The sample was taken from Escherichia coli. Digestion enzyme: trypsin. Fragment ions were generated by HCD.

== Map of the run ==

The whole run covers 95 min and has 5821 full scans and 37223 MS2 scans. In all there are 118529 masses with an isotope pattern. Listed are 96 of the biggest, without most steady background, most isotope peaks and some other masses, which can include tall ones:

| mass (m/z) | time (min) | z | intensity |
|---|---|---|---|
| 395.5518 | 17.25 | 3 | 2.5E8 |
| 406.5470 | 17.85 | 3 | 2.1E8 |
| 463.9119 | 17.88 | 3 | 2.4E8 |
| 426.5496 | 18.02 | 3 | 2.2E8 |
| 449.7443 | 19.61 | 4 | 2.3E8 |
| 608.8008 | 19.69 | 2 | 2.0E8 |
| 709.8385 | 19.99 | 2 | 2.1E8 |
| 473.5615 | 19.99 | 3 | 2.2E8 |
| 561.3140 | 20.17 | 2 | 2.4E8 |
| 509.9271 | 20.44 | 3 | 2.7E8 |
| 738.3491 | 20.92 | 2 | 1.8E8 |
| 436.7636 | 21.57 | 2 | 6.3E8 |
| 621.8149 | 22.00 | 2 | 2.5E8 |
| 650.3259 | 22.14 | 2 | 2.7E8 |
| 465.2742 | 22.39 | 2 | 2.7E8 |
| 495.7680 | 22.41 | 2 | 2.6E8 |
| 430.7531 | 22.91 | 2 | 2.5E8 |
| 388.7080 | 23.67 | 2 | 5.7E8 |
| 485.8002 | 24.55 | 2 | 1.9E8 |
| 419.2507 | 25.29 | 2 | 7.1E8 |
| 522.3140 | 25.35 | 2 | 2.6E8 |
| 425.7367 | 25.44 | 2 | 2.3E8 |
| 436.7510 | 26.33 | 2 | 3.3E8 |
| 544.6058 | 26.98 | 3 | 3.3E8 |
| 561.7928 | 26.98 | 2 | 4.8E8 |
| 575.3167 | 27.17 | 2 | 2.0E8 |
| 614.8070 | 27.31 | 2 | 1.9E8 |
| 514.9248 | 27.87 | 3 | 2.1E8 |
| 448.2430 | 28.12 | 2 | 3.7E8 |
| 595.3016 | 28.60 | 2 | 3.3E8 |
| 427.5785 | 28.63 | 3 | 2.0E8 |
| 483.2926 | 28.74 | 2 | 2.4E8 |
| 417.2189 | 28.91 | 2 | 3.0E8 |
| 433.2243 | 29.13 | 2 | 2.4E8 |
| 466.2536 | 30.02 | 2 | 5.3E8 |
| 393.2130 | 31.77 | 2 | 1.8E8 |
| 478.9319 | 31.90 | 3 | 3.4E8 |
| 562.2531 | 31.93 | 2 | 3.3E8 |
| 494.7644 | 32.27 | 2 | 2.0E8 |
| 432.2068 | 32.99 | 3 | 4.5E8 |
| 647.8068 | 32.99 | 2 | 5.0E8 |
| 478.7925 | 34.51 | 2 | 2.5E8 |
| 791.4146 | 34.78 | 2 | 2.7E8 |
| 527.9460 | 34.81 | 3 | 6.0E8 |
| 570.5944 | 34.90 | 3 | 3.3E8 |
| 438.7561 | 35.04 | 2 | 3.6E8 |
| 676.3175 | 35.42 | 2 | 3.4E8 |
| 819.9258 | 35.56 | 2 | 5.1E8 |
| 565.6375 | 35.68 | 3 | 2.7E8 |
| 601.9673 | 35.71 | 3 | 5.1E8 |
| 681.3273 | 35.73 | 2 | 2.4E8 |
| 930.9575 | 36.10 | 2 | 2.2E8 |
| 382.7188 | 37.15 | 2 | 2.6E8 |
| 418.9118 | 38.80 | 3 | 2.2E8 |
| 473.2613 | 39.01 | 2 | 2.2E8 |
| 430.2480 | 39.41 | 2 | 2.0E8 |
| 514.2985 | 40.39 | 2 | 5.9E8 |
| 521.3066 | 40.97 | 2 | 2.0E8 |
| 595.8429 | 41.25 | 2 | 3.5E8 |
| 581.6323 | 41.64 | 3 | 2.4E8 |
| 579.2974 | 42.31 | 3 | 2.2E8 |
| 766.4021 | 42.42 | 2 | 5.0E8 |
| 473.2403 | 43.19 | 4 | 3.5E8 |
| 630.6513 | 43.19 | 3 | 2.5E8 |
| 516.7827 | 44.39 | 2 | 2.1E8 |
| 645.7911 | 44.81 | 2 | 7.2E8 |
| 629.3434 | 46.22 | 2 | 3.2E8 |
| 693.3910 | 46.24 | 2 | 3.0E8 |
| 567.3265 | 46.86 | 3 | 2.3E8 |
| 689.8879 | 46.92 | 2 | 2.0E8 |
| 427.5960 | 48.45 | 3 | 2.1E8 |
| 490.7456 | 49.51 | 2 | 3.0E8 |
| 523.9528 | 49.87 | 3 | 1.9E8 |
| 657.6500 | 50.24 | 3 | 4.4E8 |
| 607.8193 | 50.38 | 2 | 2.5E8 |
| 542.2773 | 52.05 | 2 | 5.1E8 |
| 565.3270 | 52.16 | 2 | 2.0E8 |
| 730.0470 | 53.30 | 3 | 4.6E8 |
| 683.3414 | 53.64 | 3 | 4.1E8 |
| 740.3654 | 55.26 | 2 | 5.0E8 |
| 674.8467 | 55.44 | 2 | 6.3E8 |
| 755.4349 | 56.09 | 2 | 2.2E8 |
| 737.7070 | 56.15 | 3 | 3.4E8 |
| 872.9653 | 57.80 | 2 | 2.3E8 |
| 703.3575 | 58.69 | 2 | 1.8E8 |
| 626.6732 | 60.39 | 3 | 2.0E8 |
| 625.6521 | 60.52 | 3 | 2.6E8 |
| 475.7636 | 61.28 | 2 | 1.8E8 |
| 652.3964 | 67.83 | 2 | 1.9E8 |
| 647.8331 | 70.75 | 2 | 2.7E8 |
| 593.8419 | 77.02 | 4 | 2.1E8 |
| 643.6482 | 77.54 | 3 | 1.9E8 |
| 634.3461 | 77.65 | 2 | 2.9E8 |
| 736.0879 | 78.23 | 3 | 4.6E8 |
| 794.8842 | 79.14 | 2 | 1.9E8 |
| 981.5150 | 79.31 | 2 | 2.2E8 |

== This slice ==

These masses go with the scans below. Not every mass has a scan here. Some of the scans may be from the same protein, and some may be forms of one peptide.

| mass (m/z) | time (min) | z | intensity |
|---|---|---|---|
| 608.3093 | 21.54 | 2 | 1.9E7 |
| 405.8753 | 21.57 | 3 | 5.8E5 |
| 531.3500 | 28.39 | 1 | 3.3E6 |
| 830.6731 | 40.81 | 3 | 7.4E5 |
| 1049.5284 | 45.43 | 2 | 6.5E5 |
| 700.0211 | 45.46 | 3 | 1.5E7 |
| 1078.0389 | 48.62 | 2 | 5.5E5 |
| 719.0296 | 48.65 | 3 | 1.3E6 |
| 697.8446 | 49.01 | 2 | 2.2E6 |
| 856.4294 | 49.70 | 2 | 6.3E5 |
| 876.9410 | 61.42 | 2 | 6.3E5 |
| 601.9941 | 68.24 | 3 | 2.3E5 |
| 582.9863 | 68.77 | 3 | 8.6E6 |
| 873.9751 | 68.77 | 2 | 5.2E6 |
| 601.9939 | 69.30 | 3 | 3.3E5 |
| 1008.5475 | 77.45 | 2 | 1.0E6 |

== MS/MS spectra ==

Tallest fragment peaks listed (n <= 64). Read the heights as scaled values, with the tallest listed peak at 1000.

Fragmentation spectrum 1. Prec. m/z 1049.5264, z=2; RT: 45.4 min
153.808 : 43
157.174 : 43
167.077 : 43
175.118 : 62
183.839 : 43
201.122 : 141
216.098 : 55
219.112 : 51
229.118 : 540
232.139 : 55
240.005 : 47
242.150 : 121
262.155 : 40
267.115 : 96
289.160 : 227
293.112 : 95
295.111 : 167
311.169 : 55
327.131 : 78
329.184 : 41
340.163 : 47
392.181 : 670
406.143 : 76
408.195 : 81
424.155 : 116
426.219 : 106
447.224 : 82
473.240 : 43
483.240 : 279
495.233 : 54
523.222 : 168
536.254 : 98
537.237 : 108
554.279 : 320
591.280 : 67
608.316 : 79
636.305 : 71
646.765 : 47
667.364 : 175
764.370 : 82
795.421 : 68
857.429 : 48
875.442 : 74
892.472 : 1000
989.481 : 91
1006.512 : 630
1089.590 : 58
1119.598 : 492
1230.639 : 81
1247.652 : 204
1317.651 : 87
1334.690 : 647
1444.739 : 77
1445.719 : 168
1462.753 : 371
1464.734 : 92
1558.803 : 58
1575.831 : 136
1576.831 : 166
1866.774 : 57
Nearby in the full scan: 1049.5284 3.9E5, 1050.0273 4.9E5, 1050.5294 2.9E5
Best candidate: VEYMLQSQINPQLAGHGGR 0.99
Source protein: Fe/S biogenesis protein NfuA (nfuA, P63022)
Assigned peaks:
153.808 : 43 <?>
157.174 : 43 <?>
167.077 : 43 <?>
175.118 : 62 <y1>
183.839 : 43 <?>
201.122 : 141 <a2>
216.098 : 55 <int(QS)>
219.112 : 51 <?>
229.118 : 540 <b2>
232.139 : 55 <y2>
240.005 : 47 <?>
242.150 : 121 <int(LQ)>
262.155 : 40 <?>
267.115 : 96 <int(YM-CO)>
289.160 : 227 <y3>
293.112 : 95 <int(EY)>
295.111 : 167 <int(YM)>
311.169 : 55 <int(LQS-H2O)>
327.131 : 78 <?>
329.184 : 41 <int(LQS)>
340.163 : 47 <int(NPQ)>
392.181 : 670 <b3>
406.143 : 76 <int(EYM-H2O)>
408.195 : 81 <int(YML)>
424.155 : 116 <int(EYM)>
426.219 : 106 <y4>
447.224 : 82 <?>
473.240 : 43 <?>
483.240 : 279 <y5>
495.233 : 54 <?>
523.222 : 168 <b4>
536.254 : 98 <int(YMLQ)>
537.237 : 108 <int(EYML)>
554.279 : 320 <y6>
591.280 : 67 <?>
608.316 : 79 <?>
636.305 : 71 <b5>
646.765 : 47 <?>
667.364 : 175 <y7>
764.370 : 82 <b6>
795.421 : 68 <y8>
857.429 : 48 <?>
875.442 : 74 <y9-NH3>
892.472 : 1000 <y9>
989.481 : 91 <y10-NH3>
1006.512 : 630 <y10>
1089.590 : 58 <?>
1119.598 : 492 <y11>
1230.639 : 81 <y12-NH3>
1247.652 : 204 <y12>
1317.651 : 87 <y13-NH3>
1334.690 : 647 <y13>
1444.739 : 77 <y14-H2O>
1445.719 : 168 <y14-NH3>
1462.753 : 371 <y14>
1464.734 : 92 <?>
1558.803 : 58 <y15-NH3>
1575.831 : 136 <y15>
1576.831 : 166 <y15+i>
1866.774 : 57 <?>

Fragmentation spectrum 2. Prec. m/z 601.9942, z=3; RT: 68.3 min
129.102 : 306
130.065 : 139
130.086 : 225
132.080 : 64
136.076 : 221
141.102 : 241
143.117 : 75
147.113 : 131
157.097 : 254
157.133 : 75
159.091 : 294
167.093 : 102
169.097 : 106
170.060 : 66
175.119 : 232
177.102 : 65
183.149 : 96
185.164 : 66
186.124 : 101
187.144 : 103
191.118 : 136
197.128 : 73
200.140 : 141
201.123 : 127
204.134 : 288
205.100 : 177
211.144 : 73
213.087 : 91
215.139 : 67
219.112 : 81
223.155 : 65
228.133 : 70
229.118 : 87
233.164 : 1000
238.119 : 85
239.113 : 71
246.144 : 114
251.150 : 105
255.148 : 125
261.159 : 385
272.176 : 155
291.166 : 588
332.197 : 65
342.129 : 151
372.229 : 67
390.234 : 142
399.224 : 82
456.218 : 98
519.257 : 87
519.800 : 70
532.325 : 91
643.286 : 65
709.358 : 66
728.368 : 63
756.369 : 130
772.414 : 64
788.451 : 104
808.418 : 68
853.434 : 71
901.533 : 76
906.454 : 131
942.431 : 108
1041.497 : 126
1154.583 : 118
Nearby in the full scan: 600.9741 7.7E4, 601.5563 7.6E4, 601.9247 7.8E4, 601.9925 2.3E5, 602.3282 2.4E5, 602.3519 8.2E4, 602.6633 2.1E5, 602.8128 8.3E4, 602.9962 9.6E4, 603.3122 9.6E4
Best candidate: unassigned

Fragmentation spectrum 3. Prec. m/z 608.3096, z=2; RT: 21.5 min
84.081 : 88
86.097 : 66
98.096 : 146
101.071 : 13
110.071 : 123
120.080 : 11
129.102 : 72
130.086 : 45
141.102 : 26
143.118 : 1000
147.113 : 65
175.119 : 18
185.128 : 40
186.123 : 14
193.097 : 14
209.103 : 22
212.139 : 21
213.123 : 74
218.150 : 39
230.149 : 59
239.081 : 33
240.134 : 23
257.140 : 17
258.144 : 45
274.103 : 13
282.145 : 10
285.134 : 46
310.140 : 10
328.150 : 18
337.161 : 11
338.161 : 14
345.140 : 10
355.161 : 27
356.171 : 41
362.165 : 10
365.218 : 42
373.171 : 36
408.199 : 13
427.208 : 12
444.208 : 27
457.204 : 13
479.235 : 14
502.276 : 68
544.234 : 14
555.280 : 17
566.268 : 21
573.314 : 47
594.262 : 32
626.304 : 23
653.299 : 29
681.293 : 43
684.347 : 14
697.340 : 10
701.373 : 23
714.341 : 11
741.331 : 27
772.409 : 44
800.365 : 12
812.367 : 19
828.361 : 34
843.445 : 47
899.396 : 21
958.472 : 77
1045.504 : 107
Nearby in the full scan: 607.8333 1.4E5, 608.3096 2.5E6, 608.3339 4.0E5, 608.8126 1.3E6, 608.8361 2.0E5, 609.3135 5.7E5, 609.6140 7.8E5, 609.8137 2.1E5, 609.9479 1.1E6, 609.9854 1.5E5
Best candidate: [Carbamidomethyl]-ISDAAQAHFAK 0.90
Source protein: Fe/S biogenesis protein NfuA (nfuA, P63022)
Assigned peaks:
84.081 : 88 <imm(K-NH3)>
86.097 : 66 <imm(L/I)>
98.096 : 146 <?>
101.071 : 13 <imm(Q)>
110.071 : 123 <imm(H)>
120.080 : 11 <imm(F)>
129.102 : 72 <y1-H2O>
130.086 : 45 <y1-NH3>
141.102 : 26 <?>
143.118 : 1000 <a1>
147.113 : 65 <y1>
175.119 : 18 <?>
185.128 : 40 <?>
186.123 : 14 <?>
193.097 : 14 <?>
209.103 : 22 <int(AH)>
212.139 : 21 <?>
213.123 : 74 <?>
218.150 : 39 <y2>
230.149 : 59 <a2>
239.081 : 33 <?>
240.134 : 23 <b2-H2O>
257.140 : 17 <int(HF-CO)>
258.144 : 45 <b2>
274.103 : 13 <int(SDA)>
282.145 : 10 <?>
285.134 : 46 <int(HF)>
310.140 : 10 <?>
328.150 : 18 <?>
337.161 : 11 <int(QAH)>
338.161 : 14 <?>
345.140 : 10 <int(SDAA)>
355.161 : 27 <b3-H2O>
356.171 : 41 <int(AHF)>
362.165 : 10 <?>
365.218 : 42 <y3>
373.171 : 36 <b3>
408.199 : 13 <int(AQAH)>
427.208 : 12 <int(AHFA)>
444.208 : 27 <b4>
457.204 : 13 <?>
479.235 : 14 <?>
502.276 : 68 <y4>
544.234 : 14 <?>
555.280 : 17 <?>
566.268 : 21 <?>
573.314 : 47 <y5>
594.262 : 32 <?>
626.304 : 23 <?>
653.299 : 29 <?>
681.293 : 43 <?>
684.347 : 14 <y6-NH3>
697.340 : 10 <?>
701.373 : 23 <y6>
714.341 : 11 <b7>
741.331 : 27 <?>
772.409 : 44 <y7>
800.365 : 12 <?>
812.367 : 19 <?>
828.361 : 34 <?>
843.445 : 47 <y8>
899.396 : 21 <?>
958.472 : 77 <y9>
1045.504 : 107 <y10>

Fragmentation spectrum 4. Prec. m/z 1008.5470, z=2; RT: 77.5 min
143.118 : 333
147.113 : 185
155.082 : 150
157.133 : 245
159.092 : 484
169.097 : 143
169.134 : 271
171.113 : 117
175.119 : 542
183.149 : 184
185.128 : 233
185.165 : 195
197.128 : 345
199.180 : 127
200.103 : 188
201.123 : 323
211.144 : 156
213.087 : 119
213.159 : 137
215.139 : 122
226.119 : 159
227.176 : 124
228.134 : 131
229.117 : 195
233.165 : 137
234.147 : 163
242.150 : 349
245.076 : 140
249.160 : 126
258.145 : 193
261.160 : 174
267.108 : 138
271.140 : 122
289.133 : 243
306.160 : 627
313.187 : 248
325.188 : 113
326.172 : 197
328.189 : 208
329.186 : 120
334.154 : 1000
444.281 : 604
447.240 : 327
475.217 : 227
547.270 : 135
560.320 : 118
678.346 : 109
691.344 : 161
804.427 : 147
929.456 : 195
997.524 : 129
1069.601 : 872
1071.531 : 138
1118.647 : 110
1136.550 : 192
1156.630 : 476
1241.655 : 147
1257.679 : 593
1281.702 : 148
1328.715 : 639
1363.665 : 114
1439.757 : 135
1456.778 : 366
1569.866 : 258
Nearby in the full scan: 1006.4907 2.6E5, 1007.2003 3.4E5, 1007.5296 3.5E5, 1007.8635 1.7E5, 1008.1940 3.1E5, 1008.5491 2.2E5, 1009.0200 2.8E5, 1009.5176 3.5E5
Best candidate: WFILQATSPAANVLETVR 0.90
Source protein: Aminopeptidase N (pepN, P04825)
Assigned peaks:
143.118 : 333 <?>
147.113 : 185 <?>
155.082 : 150 <?>
157.133 : 245 <?>
159.092 : 484 <imm(W)>
169.097 : 143 <int(PA)>
169.134 : 271 <?>
171.113 : 117 <?>
175.119 : 542 <y1>
183.149 : 184 <?>
185.128 : 233 <?>
185.165 : 195 <int(VL-CO)>
197.128 : 345 <?>
199.180 : 127 <int(IL-CO)>
200.103 : 188 <int(QA)>
201.123 : 323 <int(TV)>
211.144 : 156 <?>
213.087 : 119 <?>
213.159 : 137 <int(VL)>
215.139 : 122 <?>
226.119 : 159 <?>
227.176 : 124 <int(IL)>
228.134 : 131 <?>
229.117 : 195 <?>
233.165 : 137 <int(FI-CO)>
234.147 : 163 <?>
242.150 : 349 <int(LQ)>
245.076 : 140 <?>
249.160 : 126 <?>
258.145 : 193 <?>
261.160 : 174 <int(FI)>
267.108 : 138 <?>
271.140 : 122 <?>
289.133 : 243 <?>
306.160 : 627 <a2>
313.187 : 248 <int(LQA)>
325.188 : 113 <?>
326.172 : 197 <?>
328.189 : 208 <?>
329.186 : 120 <?>
334.154 : 1000 <b2>
444.281 : 604 <?>
447.240 : 327 <b3>
475.217 : 227 <?>
547.270 : 135 <?>
560.320 : 118 <b4>
678.346 : 109 <?>
691.344 : 161 <?>
804.427 : 147 <?>
929.456 : 195 <?>
997.524 : 129 <?>
1069.601 : 872 <y10>
1071.531 : 138 <?>
1118.647 : 110 <?>
1136.550 : 192 <?>
1156.630 : 476 <y11>
1241.655 : 147 <?>
1257.679 : 593 <y12>
1281.702 : 148 <?>
1328.715 : 639 <y13>
1363.665 : 114 <?>
1439.757 : 135 <y14-NH3>
1456.778 : 366 <y14>
1569.866 : 258 <y15>

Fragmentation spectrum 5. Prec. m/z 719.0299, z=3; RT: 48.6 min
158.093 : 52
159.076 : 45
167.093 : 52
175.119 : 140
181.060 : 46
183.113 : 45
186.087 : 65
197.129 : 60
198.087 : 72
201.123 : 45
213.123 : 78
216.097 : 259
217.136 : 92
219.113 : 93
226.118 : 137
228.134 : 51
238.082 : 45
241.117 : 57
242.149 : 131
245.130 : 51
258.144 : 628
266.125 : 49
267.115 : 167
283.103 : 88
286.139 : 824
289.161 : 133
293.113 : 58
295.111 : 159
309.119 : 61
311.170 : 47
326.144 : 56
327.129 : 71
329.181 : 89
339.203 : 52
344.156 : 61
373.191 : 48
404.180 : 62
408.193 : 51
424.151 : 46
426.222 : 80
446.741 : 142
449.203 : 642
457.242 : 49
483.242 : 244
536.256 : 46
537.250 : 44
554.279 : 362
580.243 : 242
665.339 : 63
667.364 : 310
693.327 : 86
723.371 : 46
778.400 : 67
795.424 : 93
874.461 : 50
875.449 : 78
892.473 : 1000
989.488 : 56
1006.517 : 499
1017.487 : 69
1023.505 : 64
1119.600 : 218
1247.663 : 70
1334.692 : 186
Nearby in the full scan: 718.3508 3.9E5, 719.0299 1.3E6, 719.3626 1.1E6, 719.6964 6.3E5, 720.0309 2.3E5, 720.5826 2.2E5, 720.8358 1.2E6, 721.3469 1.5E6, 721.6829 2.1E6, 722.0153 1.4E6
Against scan 1, this peptide measures about 57.03 Da heavier. The peaks in common include scan 1's y6, y7, y8, y9, y10, y11, y12 and y13. Moved by the same mass: that scan's b2 to 286.139, b3 to 449.203, b4 to 580.243, b5 to 693.327.
Best candidate: [Carbamidomethyl]-VEYMLQSQINPQLAGHGGR 0.75; another sequence or form 0.25
Source protein: Fe/S biogenesis protein NfuA (nfuA, P63022), if the peptide is right
Assigned peaks:
158.093 : 52 <y1-NH3>
159.076 : 45 <?>
167.093 : 52 <?>
175.119 : 140 <y1>
181.060 : 46 <?>
183.113 : 45 <?>
186.087 : 65 <?>
197.129 : 60 <?>
198.087 : 72 <int(QS-H2O)>
201.123 : 45 <?>
213.123 : 78 <?>
216.097 : 259 <int(QS)>
217.136 : 92 <int(ML-CO)>
219.113 : 93 <?>
226.118 : 137 <int(PQ)>
228.134 : 51 <int(IN)>
238.082 : 45 <?>
241.117 : 57 <?>
242.149 : 131 <int(LQ)>
245.130 : 51 <int(ML)>
258.144 : 628 <a2>
266.125 : 49 <int(AGH)>
267.115 : 167 <int(YM-CO)>
283.103 : 88 <?>
286.139 : 824 <b2>
289.161 : 133 <y3>
293.113 : 58 <int(EY)>
295.111 : 159 <int(YM)>
309.119 : 61 <?>
311.170 : 47 <int(LQS-H2O)>
326.144 : 56 <int(QSQ-H2O)>
327.129 : 71 <?>
329.181 : 89 <int(LQS)>
339.203 : 52 <int(PQL)>
344.156 : 61 <int(QSQ)>
373.191 : 48 <int(MLQ)>
404.180 : 62 <?>
408.193 : 51 <int(YML)>
424.151 : 46 <int(EYM)>
426.222 : 80 <y4>
446.741 : 142 <y9^2>
449.203 : 642 <b3>
457.242 : 49 <int(LQSQ)>
483.242 : 244 <y5>
536.256 : 46 <int(YMLQ)>
537.250 : 44 <y6-NH3>
554.279 : 362 <y6>
580.243 : 242 <b4>
665.339 : 63 <?>
667.364 : 310 <y7>
693.327 : 86 <b5>
723.371 : 46 <y14-NH3^2>
778.400 : 67 <y8-NH3>
795.424 : 93 <y8>
874.461 : 50 <?>
875.449 : 78 <y9-NH3>
892.473 : 1000 <y9>
989.488 : 56 <y10-NH3>
1006.517 : 499 <y10>
1017.487 : 69 <?>
1023.505 : 64 <?>
1119.600 : 218 <y11>
1247.663 : 70 <y12>
1334.692 : 186 <y13>

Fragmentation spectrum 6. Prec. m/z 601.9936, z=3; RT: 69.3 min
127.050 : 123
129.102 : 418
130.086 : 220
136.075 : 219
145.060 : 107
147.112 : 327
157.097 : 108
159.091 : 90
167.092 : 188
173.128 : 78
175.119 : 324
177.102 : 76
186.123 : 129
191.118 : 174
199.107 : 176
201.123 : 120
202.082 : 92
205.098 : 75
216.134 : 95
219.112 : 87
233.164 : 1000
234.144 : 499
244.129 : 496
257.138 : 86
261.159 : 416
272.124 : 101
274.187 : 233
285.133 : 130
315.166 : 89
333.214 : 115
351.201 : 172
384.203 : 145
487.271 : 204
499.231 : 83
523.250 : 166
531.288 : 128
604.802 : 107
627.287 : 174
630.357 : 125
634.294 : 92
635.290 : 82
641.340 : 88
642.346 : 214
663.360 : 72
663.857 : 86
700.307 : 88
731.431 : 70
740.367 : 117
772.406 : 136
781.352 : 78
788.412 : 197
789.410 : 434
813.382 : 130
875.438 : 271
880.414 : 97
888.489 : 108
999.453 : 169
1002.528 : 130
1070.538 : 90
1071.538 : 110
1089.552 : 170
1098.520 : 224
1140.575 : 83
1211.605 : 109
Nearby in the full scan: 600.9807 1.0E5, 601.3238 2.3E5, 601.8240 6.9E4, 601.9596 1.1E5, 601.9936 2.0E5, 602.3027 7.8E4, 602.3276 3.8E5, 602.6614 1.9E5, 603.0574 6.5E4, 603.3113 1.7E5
Best candidate: FLAFGETH[Carbamidomethyl]LADVLVSK 0.35; another sequence or form 0.65
Source protein: Aminopeptidase N (pepN, P04825), if the peptide is right
Assigned peaks:
127.050 : 123 <?>
129.102 : 418 <y1-H2O>
130.086 : 220 <y1-NH3>
136.075 : 219 <?>
145.060 : 107 <?>
147.112 : 327 <y1>
157.097 : 108 <?>
159.091 : 90 <?>
167.092 : 188 <?>
173.128 : 78 <?>
175.119 : 324 <?>
177.102 : 76 <?>
186.123 : 129 <?>
191.118 : 174 <?>
199.107 : 176 <?>
201.123 : 120 <?>
202.082 : 92 <?>
205.098 : 75 <?>
216.134 : 95 <y2-H2O>
219.112 : 87 <?>
233.164 : 1000 <a2>
234.144 : 499 <y2>
244.129 : 496 <?>
257.138 : 86 <?>
261.159 : 416 <b2>
272.124 : 101 <?>
274.187 : 233 <?>
285.133 : 130 <?>
315.166 : 89 <?>
333.214 : 115 <y3>
351.201 : 172 <?>
384.203 : 145 <?>
487.271 : 204 <?>
499.231 : 83 <?>
523.250 : 166 <?>
531.288 : 128 <?>
604.802 : 107 <?>
627.287 : 174 <?>
630.357 : 125 <?>
634.294 : 92 <?>
635.290 : 82 <?>
641.340 : 88 <?>
642.346 : 214 <?>
663.360 : 72 <y12^2>
663.857 : 86 <y12^2+i>
700.307 : 88 <?>
731.431 : 70 <y7>
740.367 : 117 <?>
772.406 : 136 <y14^2>
781.352 : 78 <?>
788.412 : 197 <?>
789.410 : 434 <?>
813.382 : 130 <?>
875.438 : 271 <?>
880.414 : 97 <?>
888.489 : 108 <?>
999.453 : 169 <?>
1002.528 : 130 <?>
1070.538 : 90 <?>
1071.538 : 110 <?>
1089.552 : 170 <?>
1098.520 : 224 <?>
1140.575 : 83 <?>
1211.605 : 109 <?>

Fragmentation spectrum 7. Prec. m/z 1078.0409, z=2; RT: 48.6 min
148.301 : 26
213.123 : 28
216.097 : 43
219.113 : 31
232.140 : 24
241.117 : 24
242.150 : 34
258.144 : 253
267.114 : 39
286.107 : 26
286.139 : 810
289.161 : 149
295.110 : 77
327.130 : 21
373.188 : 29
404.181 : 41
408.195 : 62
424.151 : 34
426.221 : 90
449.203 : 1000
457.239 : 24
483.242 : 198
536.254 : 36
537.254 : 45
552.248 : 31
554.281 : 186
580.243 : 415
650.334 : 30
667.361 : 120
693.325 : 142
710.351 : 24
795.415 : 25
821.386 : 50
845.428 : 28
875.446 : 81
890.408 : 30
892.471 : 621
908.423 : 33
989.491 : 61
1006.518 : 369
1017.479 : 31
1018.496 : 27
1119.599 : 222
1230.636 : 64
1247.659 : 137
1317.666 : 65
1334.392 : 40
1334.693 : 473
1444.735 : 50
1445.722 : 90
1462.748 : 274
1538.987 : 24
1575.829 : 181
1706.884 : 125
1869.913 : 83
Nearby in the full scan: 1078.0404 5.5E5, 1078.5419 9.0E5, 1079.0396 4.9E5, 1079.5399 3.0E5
Relative to scan 1, this peptide measures about 57.03 Da heavier. Recurring here: scan 1's y8, y9, y10, y11, y12, y13, y14 and y15. Moved by the same mass: scan 1's b2 to 286.139, b3 to 449.203, b4 to 580.243, b5 to 693.325, b6 to 821.386.
Best candidate: [Carbamidomethyl]-VEYMLQSQINPQLAGHGGR 0.75; another sequence or form 0.25
Source protein: Fe/S biogenesis protein NfuA (nfuA, P63022), if the peptide is right
Assigned peaks:
148.301 : 26 <?>
213.123 : 28 <?>
216.097 : 43 <int(QS)>
219.113 : 31 <?>
232.140 : 24 <y2>
241.117 : 24 <?>
242.150 : 34 <int(LQ)>
258.144 : 253 <a2>
267.114 : 39 <int(YM-CO)>
286.107 : 26 <?>
286.139 : 810 <b2>
289.161 : 149 <y3>
295.110 : 77 <int(YM)>
327.130 : 21 <?>
373.188 : 29 <int(MLQ)>
404.181 : 41 <?>
408.195 : 62 <int(YML)>
424.151 : 34 <int(EYM)>
426.221 : 90 <y4>
449.203 : 1000 <b3>
457.239 : 24 <int(LQSQ)>
483.242 : 198 <y5>
536.254 : 36 <int(YMLQ)>
537.254 : 45 <y6-NH3>
552.248 : 31 <a4>
554.281 : 186 <y6>
580.243 : 415 <b4>
650.334 : 30 <y7-NH3>
667.361 : 120 <y7>
693.325 : 142 <b5>
710.351 : 24 <?>
795.415 : 25 <y8>
821.386 : 50 <b6>
845.428 : 28 <y16-NH3^2>
875.446 : 81 <y9-NH3>
890.408 : 30 <b7-H2O>
892.471 : 621 <y9>
908.423 : 33 <b7>
989.491 : 61 <y10-NH3>
1006.518 : 369 <y10>
1017.479 : 31 <?>
1018.496 : 27 <?>
1119.599 : 222 <y11>
1230.636 : 64 <y12-NH3>
1247.659 : 137 <y12>
1317.666 : 65 <y13-NH3>
1334.392 : 40 <?>
1334.693 : 473 <y13>
1444.735 : 50 <y14-H2O>
1445.722 : 90 <y14-NH3>
1462.748 : 274 <y14>
1538.987 : 24 <?>
1575.829 : 181 <y15>
1706.884 : 125 <y16>
1869.913 : 83 <y17>

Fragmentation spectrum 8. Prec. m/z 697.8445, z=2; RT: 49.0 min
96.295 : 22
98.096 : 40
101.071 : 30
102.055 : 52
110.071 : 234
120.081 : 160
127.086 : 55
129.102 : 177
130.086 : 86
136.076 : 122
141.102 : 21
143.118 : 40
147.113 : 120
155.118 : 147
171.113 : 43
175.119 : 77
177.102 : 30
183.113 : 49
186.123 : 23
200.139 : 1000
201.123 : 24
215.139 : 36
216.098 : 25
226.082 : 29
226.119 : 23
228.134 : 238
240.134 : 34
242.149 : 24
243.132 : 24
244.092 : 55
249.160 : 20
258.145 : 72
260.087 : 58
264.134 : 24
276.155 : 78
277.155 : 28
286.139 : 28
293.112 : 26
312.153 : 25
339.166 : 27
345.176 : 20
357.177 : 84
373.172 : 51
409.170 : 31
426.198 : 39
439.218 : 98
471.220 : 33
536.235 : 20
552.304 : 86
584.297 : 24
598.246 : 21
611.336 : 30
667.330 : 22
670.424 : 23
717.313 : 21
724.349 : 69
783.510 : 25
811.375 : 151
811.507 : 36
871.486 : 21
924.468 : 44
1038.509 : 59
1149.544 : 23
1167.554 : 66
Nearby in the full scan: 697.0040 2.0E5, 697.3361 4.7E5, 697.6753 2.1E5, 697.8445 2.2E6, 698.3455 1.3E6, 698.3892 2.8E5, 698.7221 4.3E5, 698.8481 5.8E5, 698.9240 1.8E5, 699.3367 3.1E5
Best candidate: [Carbamidomethyl]-GLENLSGDLYEK 0.65; another sequence or form 0.35
Source protein: Aminopeptidase N (pepN, P04825), if the peptide is right
Assigned peaks:
96.295 : 22 <?>
98.096 : 40 <?>
101.071 : 30 <?>
102.055 : 52 <imm(E)>
110.071 : 234 <?>
120.081 : 160 <?>
127.086 : 55 <?>
129.102 : 177 <y1-H2O>
130.086 : 86 <y1-NH3>
136.076 : 122 <imm(Y)>
141.102 : 21 <?>
143.118 : 40 <?>
147.113 : 120 <y1>
155.118 : 147 <?>
171.113 : 43 <?>
175.119 : 77 <?>
177.102 : 30 <?>
183.113 : 49 <int(LS-H2O)>
186.123 : 23 <?>
200.139 : 1000 <a2>
201.123 : 24 <int(LS)>
215.139 : 36 <int(LE-CO)>
216.098 : 25 <int(EN-CO)>
226.082 : 29 <int(EN-H2O)>
226.119 : 23 <?>
228.134 : 238 <b2>
240.134 : 34 <?>
242.149 : 24 <?>
243.132 : 24 <int(LE)>
244.092 : 55 <int(EN)>
249.160 : 20 <int(LY-CO)>
258.145 : 72 <y2-H2O>
260.087 : 58 <int(SGD)>
264.134 : 24 <?>
276.155 : 78 <y2>
277.155 : 28 <int(LY)>
286.139 : 28 <int(GDL)>
293.112 : 26 <int(YE)>
312.153 : 25 <?>
339.166 : 27 <b3-H2O>
345.176 : 20 <?>
357.177 : 84 <b3>
373.172 : 51 <int(LSGD)>
409.170 : 31 <?>
426.198 : 39 <?>
439.218 : 98 <y3>
471.220 : 33 <b4>
536.235 : 20 <?>
552.304 : 86 <y4>
584.297 : 24 <b5>
598.246 : 21 <?>
611.336 : 30 <?>
667.330 : 22 <y5>
670.424 : 23 <?>
717.313 : 21 <?>
724.349 : 69 <y6>
783.510 : 25 <?>
811.375 : 151 <y7>
811.507 : 36 <?>
871.486 : 21 <?>
924.468 : 44 <y8>
1038.509 : 59 <y9>
1149.544 : 23 <y10-H2O>
1167.554 : 66 <y10>

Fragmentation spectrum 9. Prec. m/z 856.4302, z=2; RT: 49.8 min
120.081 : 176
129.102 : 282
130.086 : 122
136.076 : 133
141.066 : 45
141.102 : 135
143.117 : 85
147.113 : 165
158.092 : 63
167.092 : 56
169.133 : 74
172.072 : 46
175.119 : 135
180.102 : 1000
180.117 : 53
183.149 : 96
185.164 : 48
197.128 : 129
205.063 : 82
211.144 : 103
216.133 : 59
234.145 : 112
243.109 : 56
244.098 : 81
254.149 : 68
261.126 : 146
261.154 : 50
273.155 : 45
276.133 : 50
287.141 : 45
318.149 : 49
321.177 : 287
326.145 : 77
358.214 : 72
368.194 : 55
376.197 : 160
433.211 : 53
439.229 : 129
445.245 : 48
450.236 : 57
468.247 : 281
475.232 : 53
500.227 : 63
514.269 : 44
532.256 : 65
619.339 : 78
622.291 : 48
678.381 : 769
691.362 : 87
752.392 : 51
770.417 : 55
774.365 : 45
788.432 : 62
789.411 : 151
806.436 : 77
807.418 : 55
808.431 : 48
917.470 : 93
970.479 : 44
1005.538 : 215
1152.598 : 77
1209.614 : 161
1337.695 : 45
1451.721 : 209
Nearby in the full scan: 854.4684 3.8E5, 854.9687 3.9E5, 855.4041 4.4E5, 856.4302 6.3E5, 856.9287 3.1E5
Best candidate: LM[Oxidation]GGGAGFAQQPLFSSK 0.99
Source protein: UPF0441 protein YgiB (ygiB, Q8XBP4)
Assigned peaks:
120.081 : 176 <imm(F)>
129.102 : 282 <y1-H2O>
130.086 : 122 <y1-NH3>
136.076 : 133 <?>
141.066 : 45 <?>
141.102 : 135 <?>
143.117 : 85 <?>
147.113 : 165 <y1>
158.092 : 63 <?>
167.092 : 56 <?>
169.133 : 74 <?>
172.072 : 46 <int(GGG)>
175.119 : 135 <?>
180.102 : 1000 <?>
180.117 : 53 <?>
183.149 : 96 <int(PL-CO)>
185.164 : 48 <?>
197.128 : 129 <b2-CH4SO>
205.063 : 82 <int(M[Oxidation]G)>
211.144 : 103 <int(PL)>
216.133 : 59 <y2-H2O>
234.145 : 112 <y2>
243.109 : 56 <int(GGGA)>
244.098 : 81 <?>
254.149 : 68 <b3-CH4SO>
261.126 : 146 <b2>
261.154 : 50 <?>
273.155 : 45 <?>
276.133 : 50 <int(AGF)>
287.141 : 45 <?>
318.149 : 49 <b3>
321.177 : 287 <y3>
326.145 : 77 <?>
358.214 : 72 <int(PLF)>
368.194 : 55 <b5-CH4SO>
376.197 : 160 <?>
433.211 : 53 <?>
439.229 : 129 <b6-CH4SO>
445.245 : 48 <int(PLFS)>
450.236 : 57 <y4-H2O>
468.247 : 281 <y4>
475.232 : 53 <int(FAQQ)>
500.227 : 63 <?>
514.269 : 44 <?>
532.256 : 65 <?>
619.339 : 78 <?>
622.291 : 48 <?>
678.381 : 769 <y6>
691.362 : 87 <?>
752.392 : 51 <?>
770.417 : 55 <?>
774.365 : 45 <?>
788.432 : 62 <y7-H2O>
789.411 : 151 <y7-NH3>
806.436 : 77 <y7>
807.418 : 55 <?>
808.431 : 48 <?>
917.470 : 93 <y8-NH3>
970.479 : 44 <b11-CH4SO>
1005.538 : 215 <y9>
1152.598 : 77 <y10>
1209.614 : 161 <y11>
1337.695 : 45 <y13>
1451.721 : 209 <y15>

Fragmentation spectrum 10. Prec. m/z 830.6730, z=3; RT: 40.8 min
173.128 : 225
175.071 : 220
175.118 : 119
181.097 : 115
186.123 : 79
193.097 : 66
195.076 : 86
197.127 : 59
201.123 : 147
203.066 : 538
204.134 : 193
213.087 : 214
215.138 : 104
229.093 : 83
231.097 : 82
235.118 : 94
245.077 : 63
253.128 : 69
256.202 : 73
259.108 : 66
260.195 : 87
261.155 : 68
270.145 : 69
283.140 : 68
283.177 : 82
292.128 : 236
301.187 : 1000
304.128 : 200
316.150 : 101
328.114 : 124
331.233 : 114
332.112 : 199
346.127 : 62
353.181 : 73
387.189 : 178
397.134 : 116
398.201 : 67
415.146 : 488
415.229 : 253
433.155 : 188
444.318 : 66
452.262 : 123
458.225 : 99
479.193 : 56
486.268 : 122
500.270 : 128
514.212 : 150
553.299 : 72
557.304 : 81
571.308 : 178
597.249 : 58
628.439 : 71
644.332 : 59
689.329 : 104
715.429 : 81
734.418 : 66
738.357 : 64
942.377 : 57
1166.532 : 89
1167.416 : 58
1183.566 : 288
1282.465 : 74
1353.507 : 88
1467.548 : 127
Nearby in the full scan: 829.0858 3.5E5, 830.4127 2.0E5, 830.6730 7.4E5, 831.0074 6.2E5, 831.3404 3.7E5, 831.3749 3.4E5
Best candidate: SDETVSLYQNADDC[Glutathione]SAANPGK 0.85; another sequence or form 0.15
Source protein: UPF0441 protein YgiB (ygiB, Q8XBP4)
Assigned peaks:
173.128 : 225 <int(TV-CO)>
175.071 : 220 <a2>
175.118 : 119 <?>
181.097 : 115 <?>
186.123 : 79 <y2-H2O>
193.097 : 66 <?>
195.076 : 86 <?>
197.127 : 59 <?>
201.123 : 147 <int(TV)>
203.066 : 538 <b2>
204.134 : 193 <y2>
213.087 : 214 <int(ET-H2O)>
215.138 : 104 <?>
229.093 : 83 <?>
231.097 : 82 <int(ET)>
235.118 : 94 <?>
245.077 : 63 <int(DE)>
253.128 : 69 <?>
256.202 : 73 <?>
259.108 : 66 <?>
260.195 : 87 <?>
261.155 : 68 <?>
270.145 : 69 <?>
283.140 : 68 <int(ANP)>
283.177 : 82 <y3-H2O>
292.128 : 236 <int(YQ)>
301.187 : 1000 <y3>
304.128 : 200 <?>
316.150 : 101 <?>
328.114 : 124 <int(DET-H2O)>
331.233 : 114 <?>
332.112 : 199 <b3>
346.127 : 62 <int(DET)>
353.181 : 73 <?>
387.189 : 178 <?>
397.134 : 116 <?>
398.201 : 67 <y4-NH3>
415.146 : 488 <b4-H2O>
415.229 : 253 <y4>
433.155 : 188 <b4>
444.318 : 66 <?>
452.262 : 123 <?>
458.225 : 99 <?>
479.193 : 56 <?>
486.268 : 122 <y5>
500.270 : 128 <?>
514.212 : 150 <b5-H2O>
553.299 : 72 <?>
557.304 : 81 <y6>
571.308 : 178 <?>
597.249 : 58 <?>
628.439 : 71 <?>
644.332 : 59 <y7>
689.329 : 104 <?>
715.429 : 81 <?>
734.418 : 66 <?>
738.357 : 64 <?>
942.377 : 57 <?>
1166.532 : 89 <?>
1167.416 : 58 <?>
1183.566 : 288 <?>
1282.465 : 74 <y10>
1353.507 : 88 <y11>
1467.548 : 127 <y12>

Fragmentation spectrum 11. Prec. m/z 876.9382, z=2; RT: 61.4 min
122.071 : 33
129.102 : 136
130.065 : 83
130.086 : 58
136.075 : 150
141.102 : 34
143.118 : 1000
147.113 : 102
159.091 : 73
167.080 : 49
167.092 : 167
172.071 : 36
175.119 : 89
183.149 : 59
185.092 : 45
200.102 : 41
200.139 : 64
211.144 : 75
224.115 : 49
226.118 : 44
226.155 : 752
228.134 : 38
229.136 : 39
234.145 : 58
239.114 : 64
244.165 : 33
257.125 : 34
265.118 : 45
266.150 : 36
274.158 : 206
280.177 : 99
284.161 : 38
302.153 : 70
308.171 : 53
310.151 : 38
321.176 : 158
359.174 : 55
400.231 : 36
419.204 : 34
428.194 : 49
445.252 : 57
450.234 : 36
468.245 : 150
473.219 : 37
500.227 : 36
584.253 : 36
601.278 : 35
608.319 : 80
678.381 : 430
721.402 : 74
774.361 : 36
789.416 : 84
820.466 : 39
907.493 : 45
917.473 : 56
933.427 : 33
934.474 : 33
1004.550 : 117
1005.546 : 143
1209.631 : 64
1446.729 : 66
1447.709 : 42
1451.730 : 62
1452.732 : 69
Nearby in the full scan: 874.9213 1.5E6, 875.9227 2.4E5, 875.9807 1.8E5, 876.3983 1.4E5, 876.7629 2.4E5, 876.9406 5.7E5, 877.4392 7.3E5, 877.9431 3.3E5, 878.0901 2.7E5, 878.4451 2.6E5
Compared with scan 9, the neutral mass is about 41.02 Da heavier. The peaks in common include scan 9's y1, y2, y3, y4, y6, y9, y11 and y15. Shifted by that mass: scan 9's b3 to 359.174.
Best candidate: [Carbamidomethyl]-LMGGGAGFAQQPLFSSK 0.70; another sequence or form 0.30
Source protein: UPF0441 protein YgiB (ygiB, Q8XBP4), if the peptide is right
Assigned peaks:
122.071 : 33 <?>
129.102 : 136 <y1-H2O>
130.065 : 83 <?>
130.086 : 58 <y1-NH3>
136.075 : 150 <?>
141.102 : 34 <?>
143.118 : 1000 <a1>
147.113 : 102 <y1>
159.091 : 73 <?>
167.080 : 49 <?>
167.092 : 167 <?>
172.071 : 36 <int(GGG)>
175.119 : 89 <?>
183.149 : 59 <int(PL-CO)>
185.092 : 45 <?>
200.102 : 41 <int(AQ)>
200.139 : 64 <?>
211.144 : 75 <int(PL)>
224.115 : 49 <?>
226.118 : 44 <int(QP)>
226.155 : 752 <?>
228.134 : 38 <?>
229.136 : 39 <?>
234.145 : 58 <y2>
239.114 : 64 <?>
244.165 : 33 <?>
257.125 : 34 <int(QQ)>
265.118 : 45 <?>
266.150 : 36 <?>
274.158 : 206 <a2>
280.177 : 99 <?>
284.161 : 38 <?>
302.153 : 70 <b2>
308.171 : 53 <?>
310.151 : 38 <?>
321.176 : 158 <y3>
359.174 : 55 <b3>
400.231 : 36 <?>
419.204 : 34 <?>
428.194 : 49 <?>
445.252 : 57 <?>
450.234 : 36 <y4-H2O>
468.245 : 150 <y4>
473.219 : 37 <b5>
500.227 : 36 <?>
584.253 : 36 <?>
601.278 : 35 <b7>
608.319 : 80 <?>
678.381 : 430 <y6>
721.402 : 74 <?>
774.361 : 36 <?>
789.416 : 84 <y7-NH3>
820.466 : 39 <?>
907.493 : 45 <?>
917.473 : 56 <y8-NH3>
933.427 : 33 <?>
934.474 : 33 <?>
1004.550 : 117 <?>
1005.546 : 143 <y9>
1209.631 : 64 <y11>
1446.729 : 66 <?>
1447.709 : 42 <?>
1451.730 : 62 <y15>
1452.732 : 69 <y15+i>

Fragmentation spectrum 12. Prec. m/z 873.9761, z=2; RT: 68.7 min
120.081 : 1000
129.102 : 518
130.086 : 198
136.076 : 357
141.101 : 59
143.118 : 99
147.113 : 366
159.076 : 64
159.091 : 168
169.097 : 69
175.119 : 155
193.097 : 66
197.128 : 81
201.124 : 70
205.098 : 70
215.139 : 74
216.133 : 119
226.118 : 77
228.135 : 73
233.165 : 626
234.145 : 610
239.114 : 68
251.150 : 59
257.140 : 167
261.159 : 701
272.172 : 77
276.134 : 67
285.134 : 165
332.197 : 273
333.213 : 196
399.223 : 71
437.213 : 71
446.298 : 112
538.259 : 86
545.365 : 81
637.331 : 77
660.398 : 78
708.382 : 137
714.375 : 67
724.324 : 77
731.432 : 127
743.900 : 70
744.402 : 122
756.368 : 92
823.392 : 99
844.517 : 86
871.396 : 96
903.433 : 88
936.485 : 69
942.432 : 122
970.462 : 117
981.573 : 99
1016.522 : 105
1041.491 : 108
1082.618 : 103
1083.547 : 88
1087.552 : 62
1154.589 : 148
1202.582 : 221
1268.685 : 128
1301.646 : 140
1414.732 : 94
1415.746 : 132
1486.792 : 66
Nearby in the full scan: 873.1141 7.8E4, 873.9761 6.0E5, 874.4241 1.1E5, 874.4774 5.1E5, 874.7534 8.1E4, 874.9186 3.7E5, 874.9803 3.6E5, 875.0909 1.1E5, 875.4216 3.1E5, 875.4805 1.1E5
Best candidate: FLAFGETHLADVLVSK 0.99
Source protein: Aminopeptidase N (pepN, P04825)
Assigned peaks:
120.081 : 1000 <imm(F)>
129.102 : 518 <y1-H2O>
130.086 : 198 <y1-NH3>
136.076 : 357 <?>
141.101 : 59 <?>
143.118 : 99 <?>
147.113 : 366 <y1>
159.076 : 64 <?>
159.091 : 168 <?>
169.097 : 69 <?>
175.119 : 155 <?>
193.097 : 66 <?>
197.128 : 81 <?>
201.124 : 70 <?>
205.098 : 70 <int(FG)>
215.139 : 74 <?>
216.133 : 119 <y2-H2O>
226.118 : 77 <?>
228.135 : 73 <?>
233.165 : 626 <a2>
234.145 : 610 <y2>
239.114 : 68 <int(TH)>
251.150 : 59 <int(HL)>
257.140 : 167 <?>
261.159 : 701 <b2>
272.172 : 77 <?>
276.134 : 67 <int(AFG)>
285.134 : 165 <?>
332.197 : 273 <b3>
333.213 : 196 <y3>
399.223 : 71 <int(LADV)>
437.213 : 71 <int(HLAD)>
446.298 : 112 <y4>
538.259 : 86 <?>
545.365 : 81 <y5>
637.331 : 77 <?>
660.398 : 78 <y6>
708.382 : 137 <y13^2>
714.375 : 67 <?>
724.324 : 77 <?>
731.432 : 127 <y7>
743.900 : 70 <y14^2>
744.402 : 122 <y14^2+i>
756.368 : 92 <?>
823.392 : 99 <?>
844.517 : 86 <y8>
871.396 : 96 <?>
903.433 : 88 <b8>
936.485 : 69 <?>
942.432 : 122 <?>
970.462 : 117 <?>
981.573 : 99 <y9>
1016.522 : 105 <b9>
1041.491 : 108 <?>
1082.618 : 103 <y10>
1083.547 : 88 <?>
1087.552 : 62 <b10>
1154.589 : 148 <?>
1202.582 : 221 <b11>
1268.685 : 128 <y12>
1301.646 : 140 <b12>
1414.732 : 94 <b13>
1415.746 : 132 <y13>
1486.792 : 66 <y14>

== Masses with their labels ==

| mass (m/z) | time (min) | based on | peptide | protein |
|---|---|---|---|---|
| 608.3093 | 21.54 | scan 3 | [Carbamidomethyl]-ISDAAQAHFAK | nfuA |
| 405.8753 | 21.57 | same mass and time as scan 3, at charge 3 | [Carbamidomethyl]-ISDAAQAHFAK | nfuA |
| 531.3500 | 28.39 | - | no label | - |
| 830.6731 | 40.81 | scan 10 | SDETVSLYQNADDC[Glutathione]SAANPGK | ygiB |
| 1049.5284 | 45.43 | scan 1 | VEYMLQSQINPQLAGHGGR | nfuA |
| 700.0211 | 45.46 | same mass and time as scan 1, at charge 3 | VEYMLQSQINPQLAGHGGR | nfuA |
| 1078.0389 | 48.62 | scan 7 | [Carbamidomethyl]-VEYMLQSQINPQLAGHGGR (uncertain) | nfuA, if the peptide is right |
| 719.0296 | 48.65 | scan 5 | [Carbamidomethyl]-VEYMLQSQINPQLAGHGGR (uncertain) | nfuA, if the peptide is right |
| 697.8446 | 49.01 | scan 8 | [Carbamidomethyl]-GLENLSGDLYEK (uncertain) | pepN, if the peptide is right |
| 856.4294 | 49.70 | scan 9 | LM[Oxidation]GGGAGFAQQPLFSSK | ygiB |
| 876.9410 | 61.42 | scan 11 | [Carbamidomethyl]-LMGGGAGFAQQPLFSSK (uncertain) | ygiB, if the peptide is right |
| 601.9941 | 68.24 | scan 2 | no label | - |
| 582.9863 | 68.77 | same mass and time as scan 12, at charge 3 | FLAFGETHLADVLVSK | pepN |
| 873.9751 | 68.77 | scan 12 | FLAFGETHLADVLVSK | pepN |
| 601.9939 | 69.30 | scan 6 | FLAFGETH[Carbamidomethyl]LADVLVSK (only a guess) | pepN, if the peptide is right |
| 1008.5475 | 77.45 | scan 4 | WFILQATSPAANVLETVR | pepN |

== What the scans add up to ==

- Scans 1 and 3: 2 peptides of Fe/S biogenesis protein NfuA (nfuA, P63022). These scans cover residues 4-14 and 111-129 of its 191 residues. Scans 5 and 7 may belong here too.
- Scans 4 and 12: 2 peptides of Aminopeptidase N (pepN, P04825). These scans cover residues 687-702 and 749-766 of its 870 residues. Scans 6 and 8 may belong here too.
- Scans 9 and 10: 2 peptides of UPF0441 protein YgiB (ygiB, Q8XBP4). These scans cover residues 40-60 and 134-150 of its 223 residues. Scan 11 may belong here too.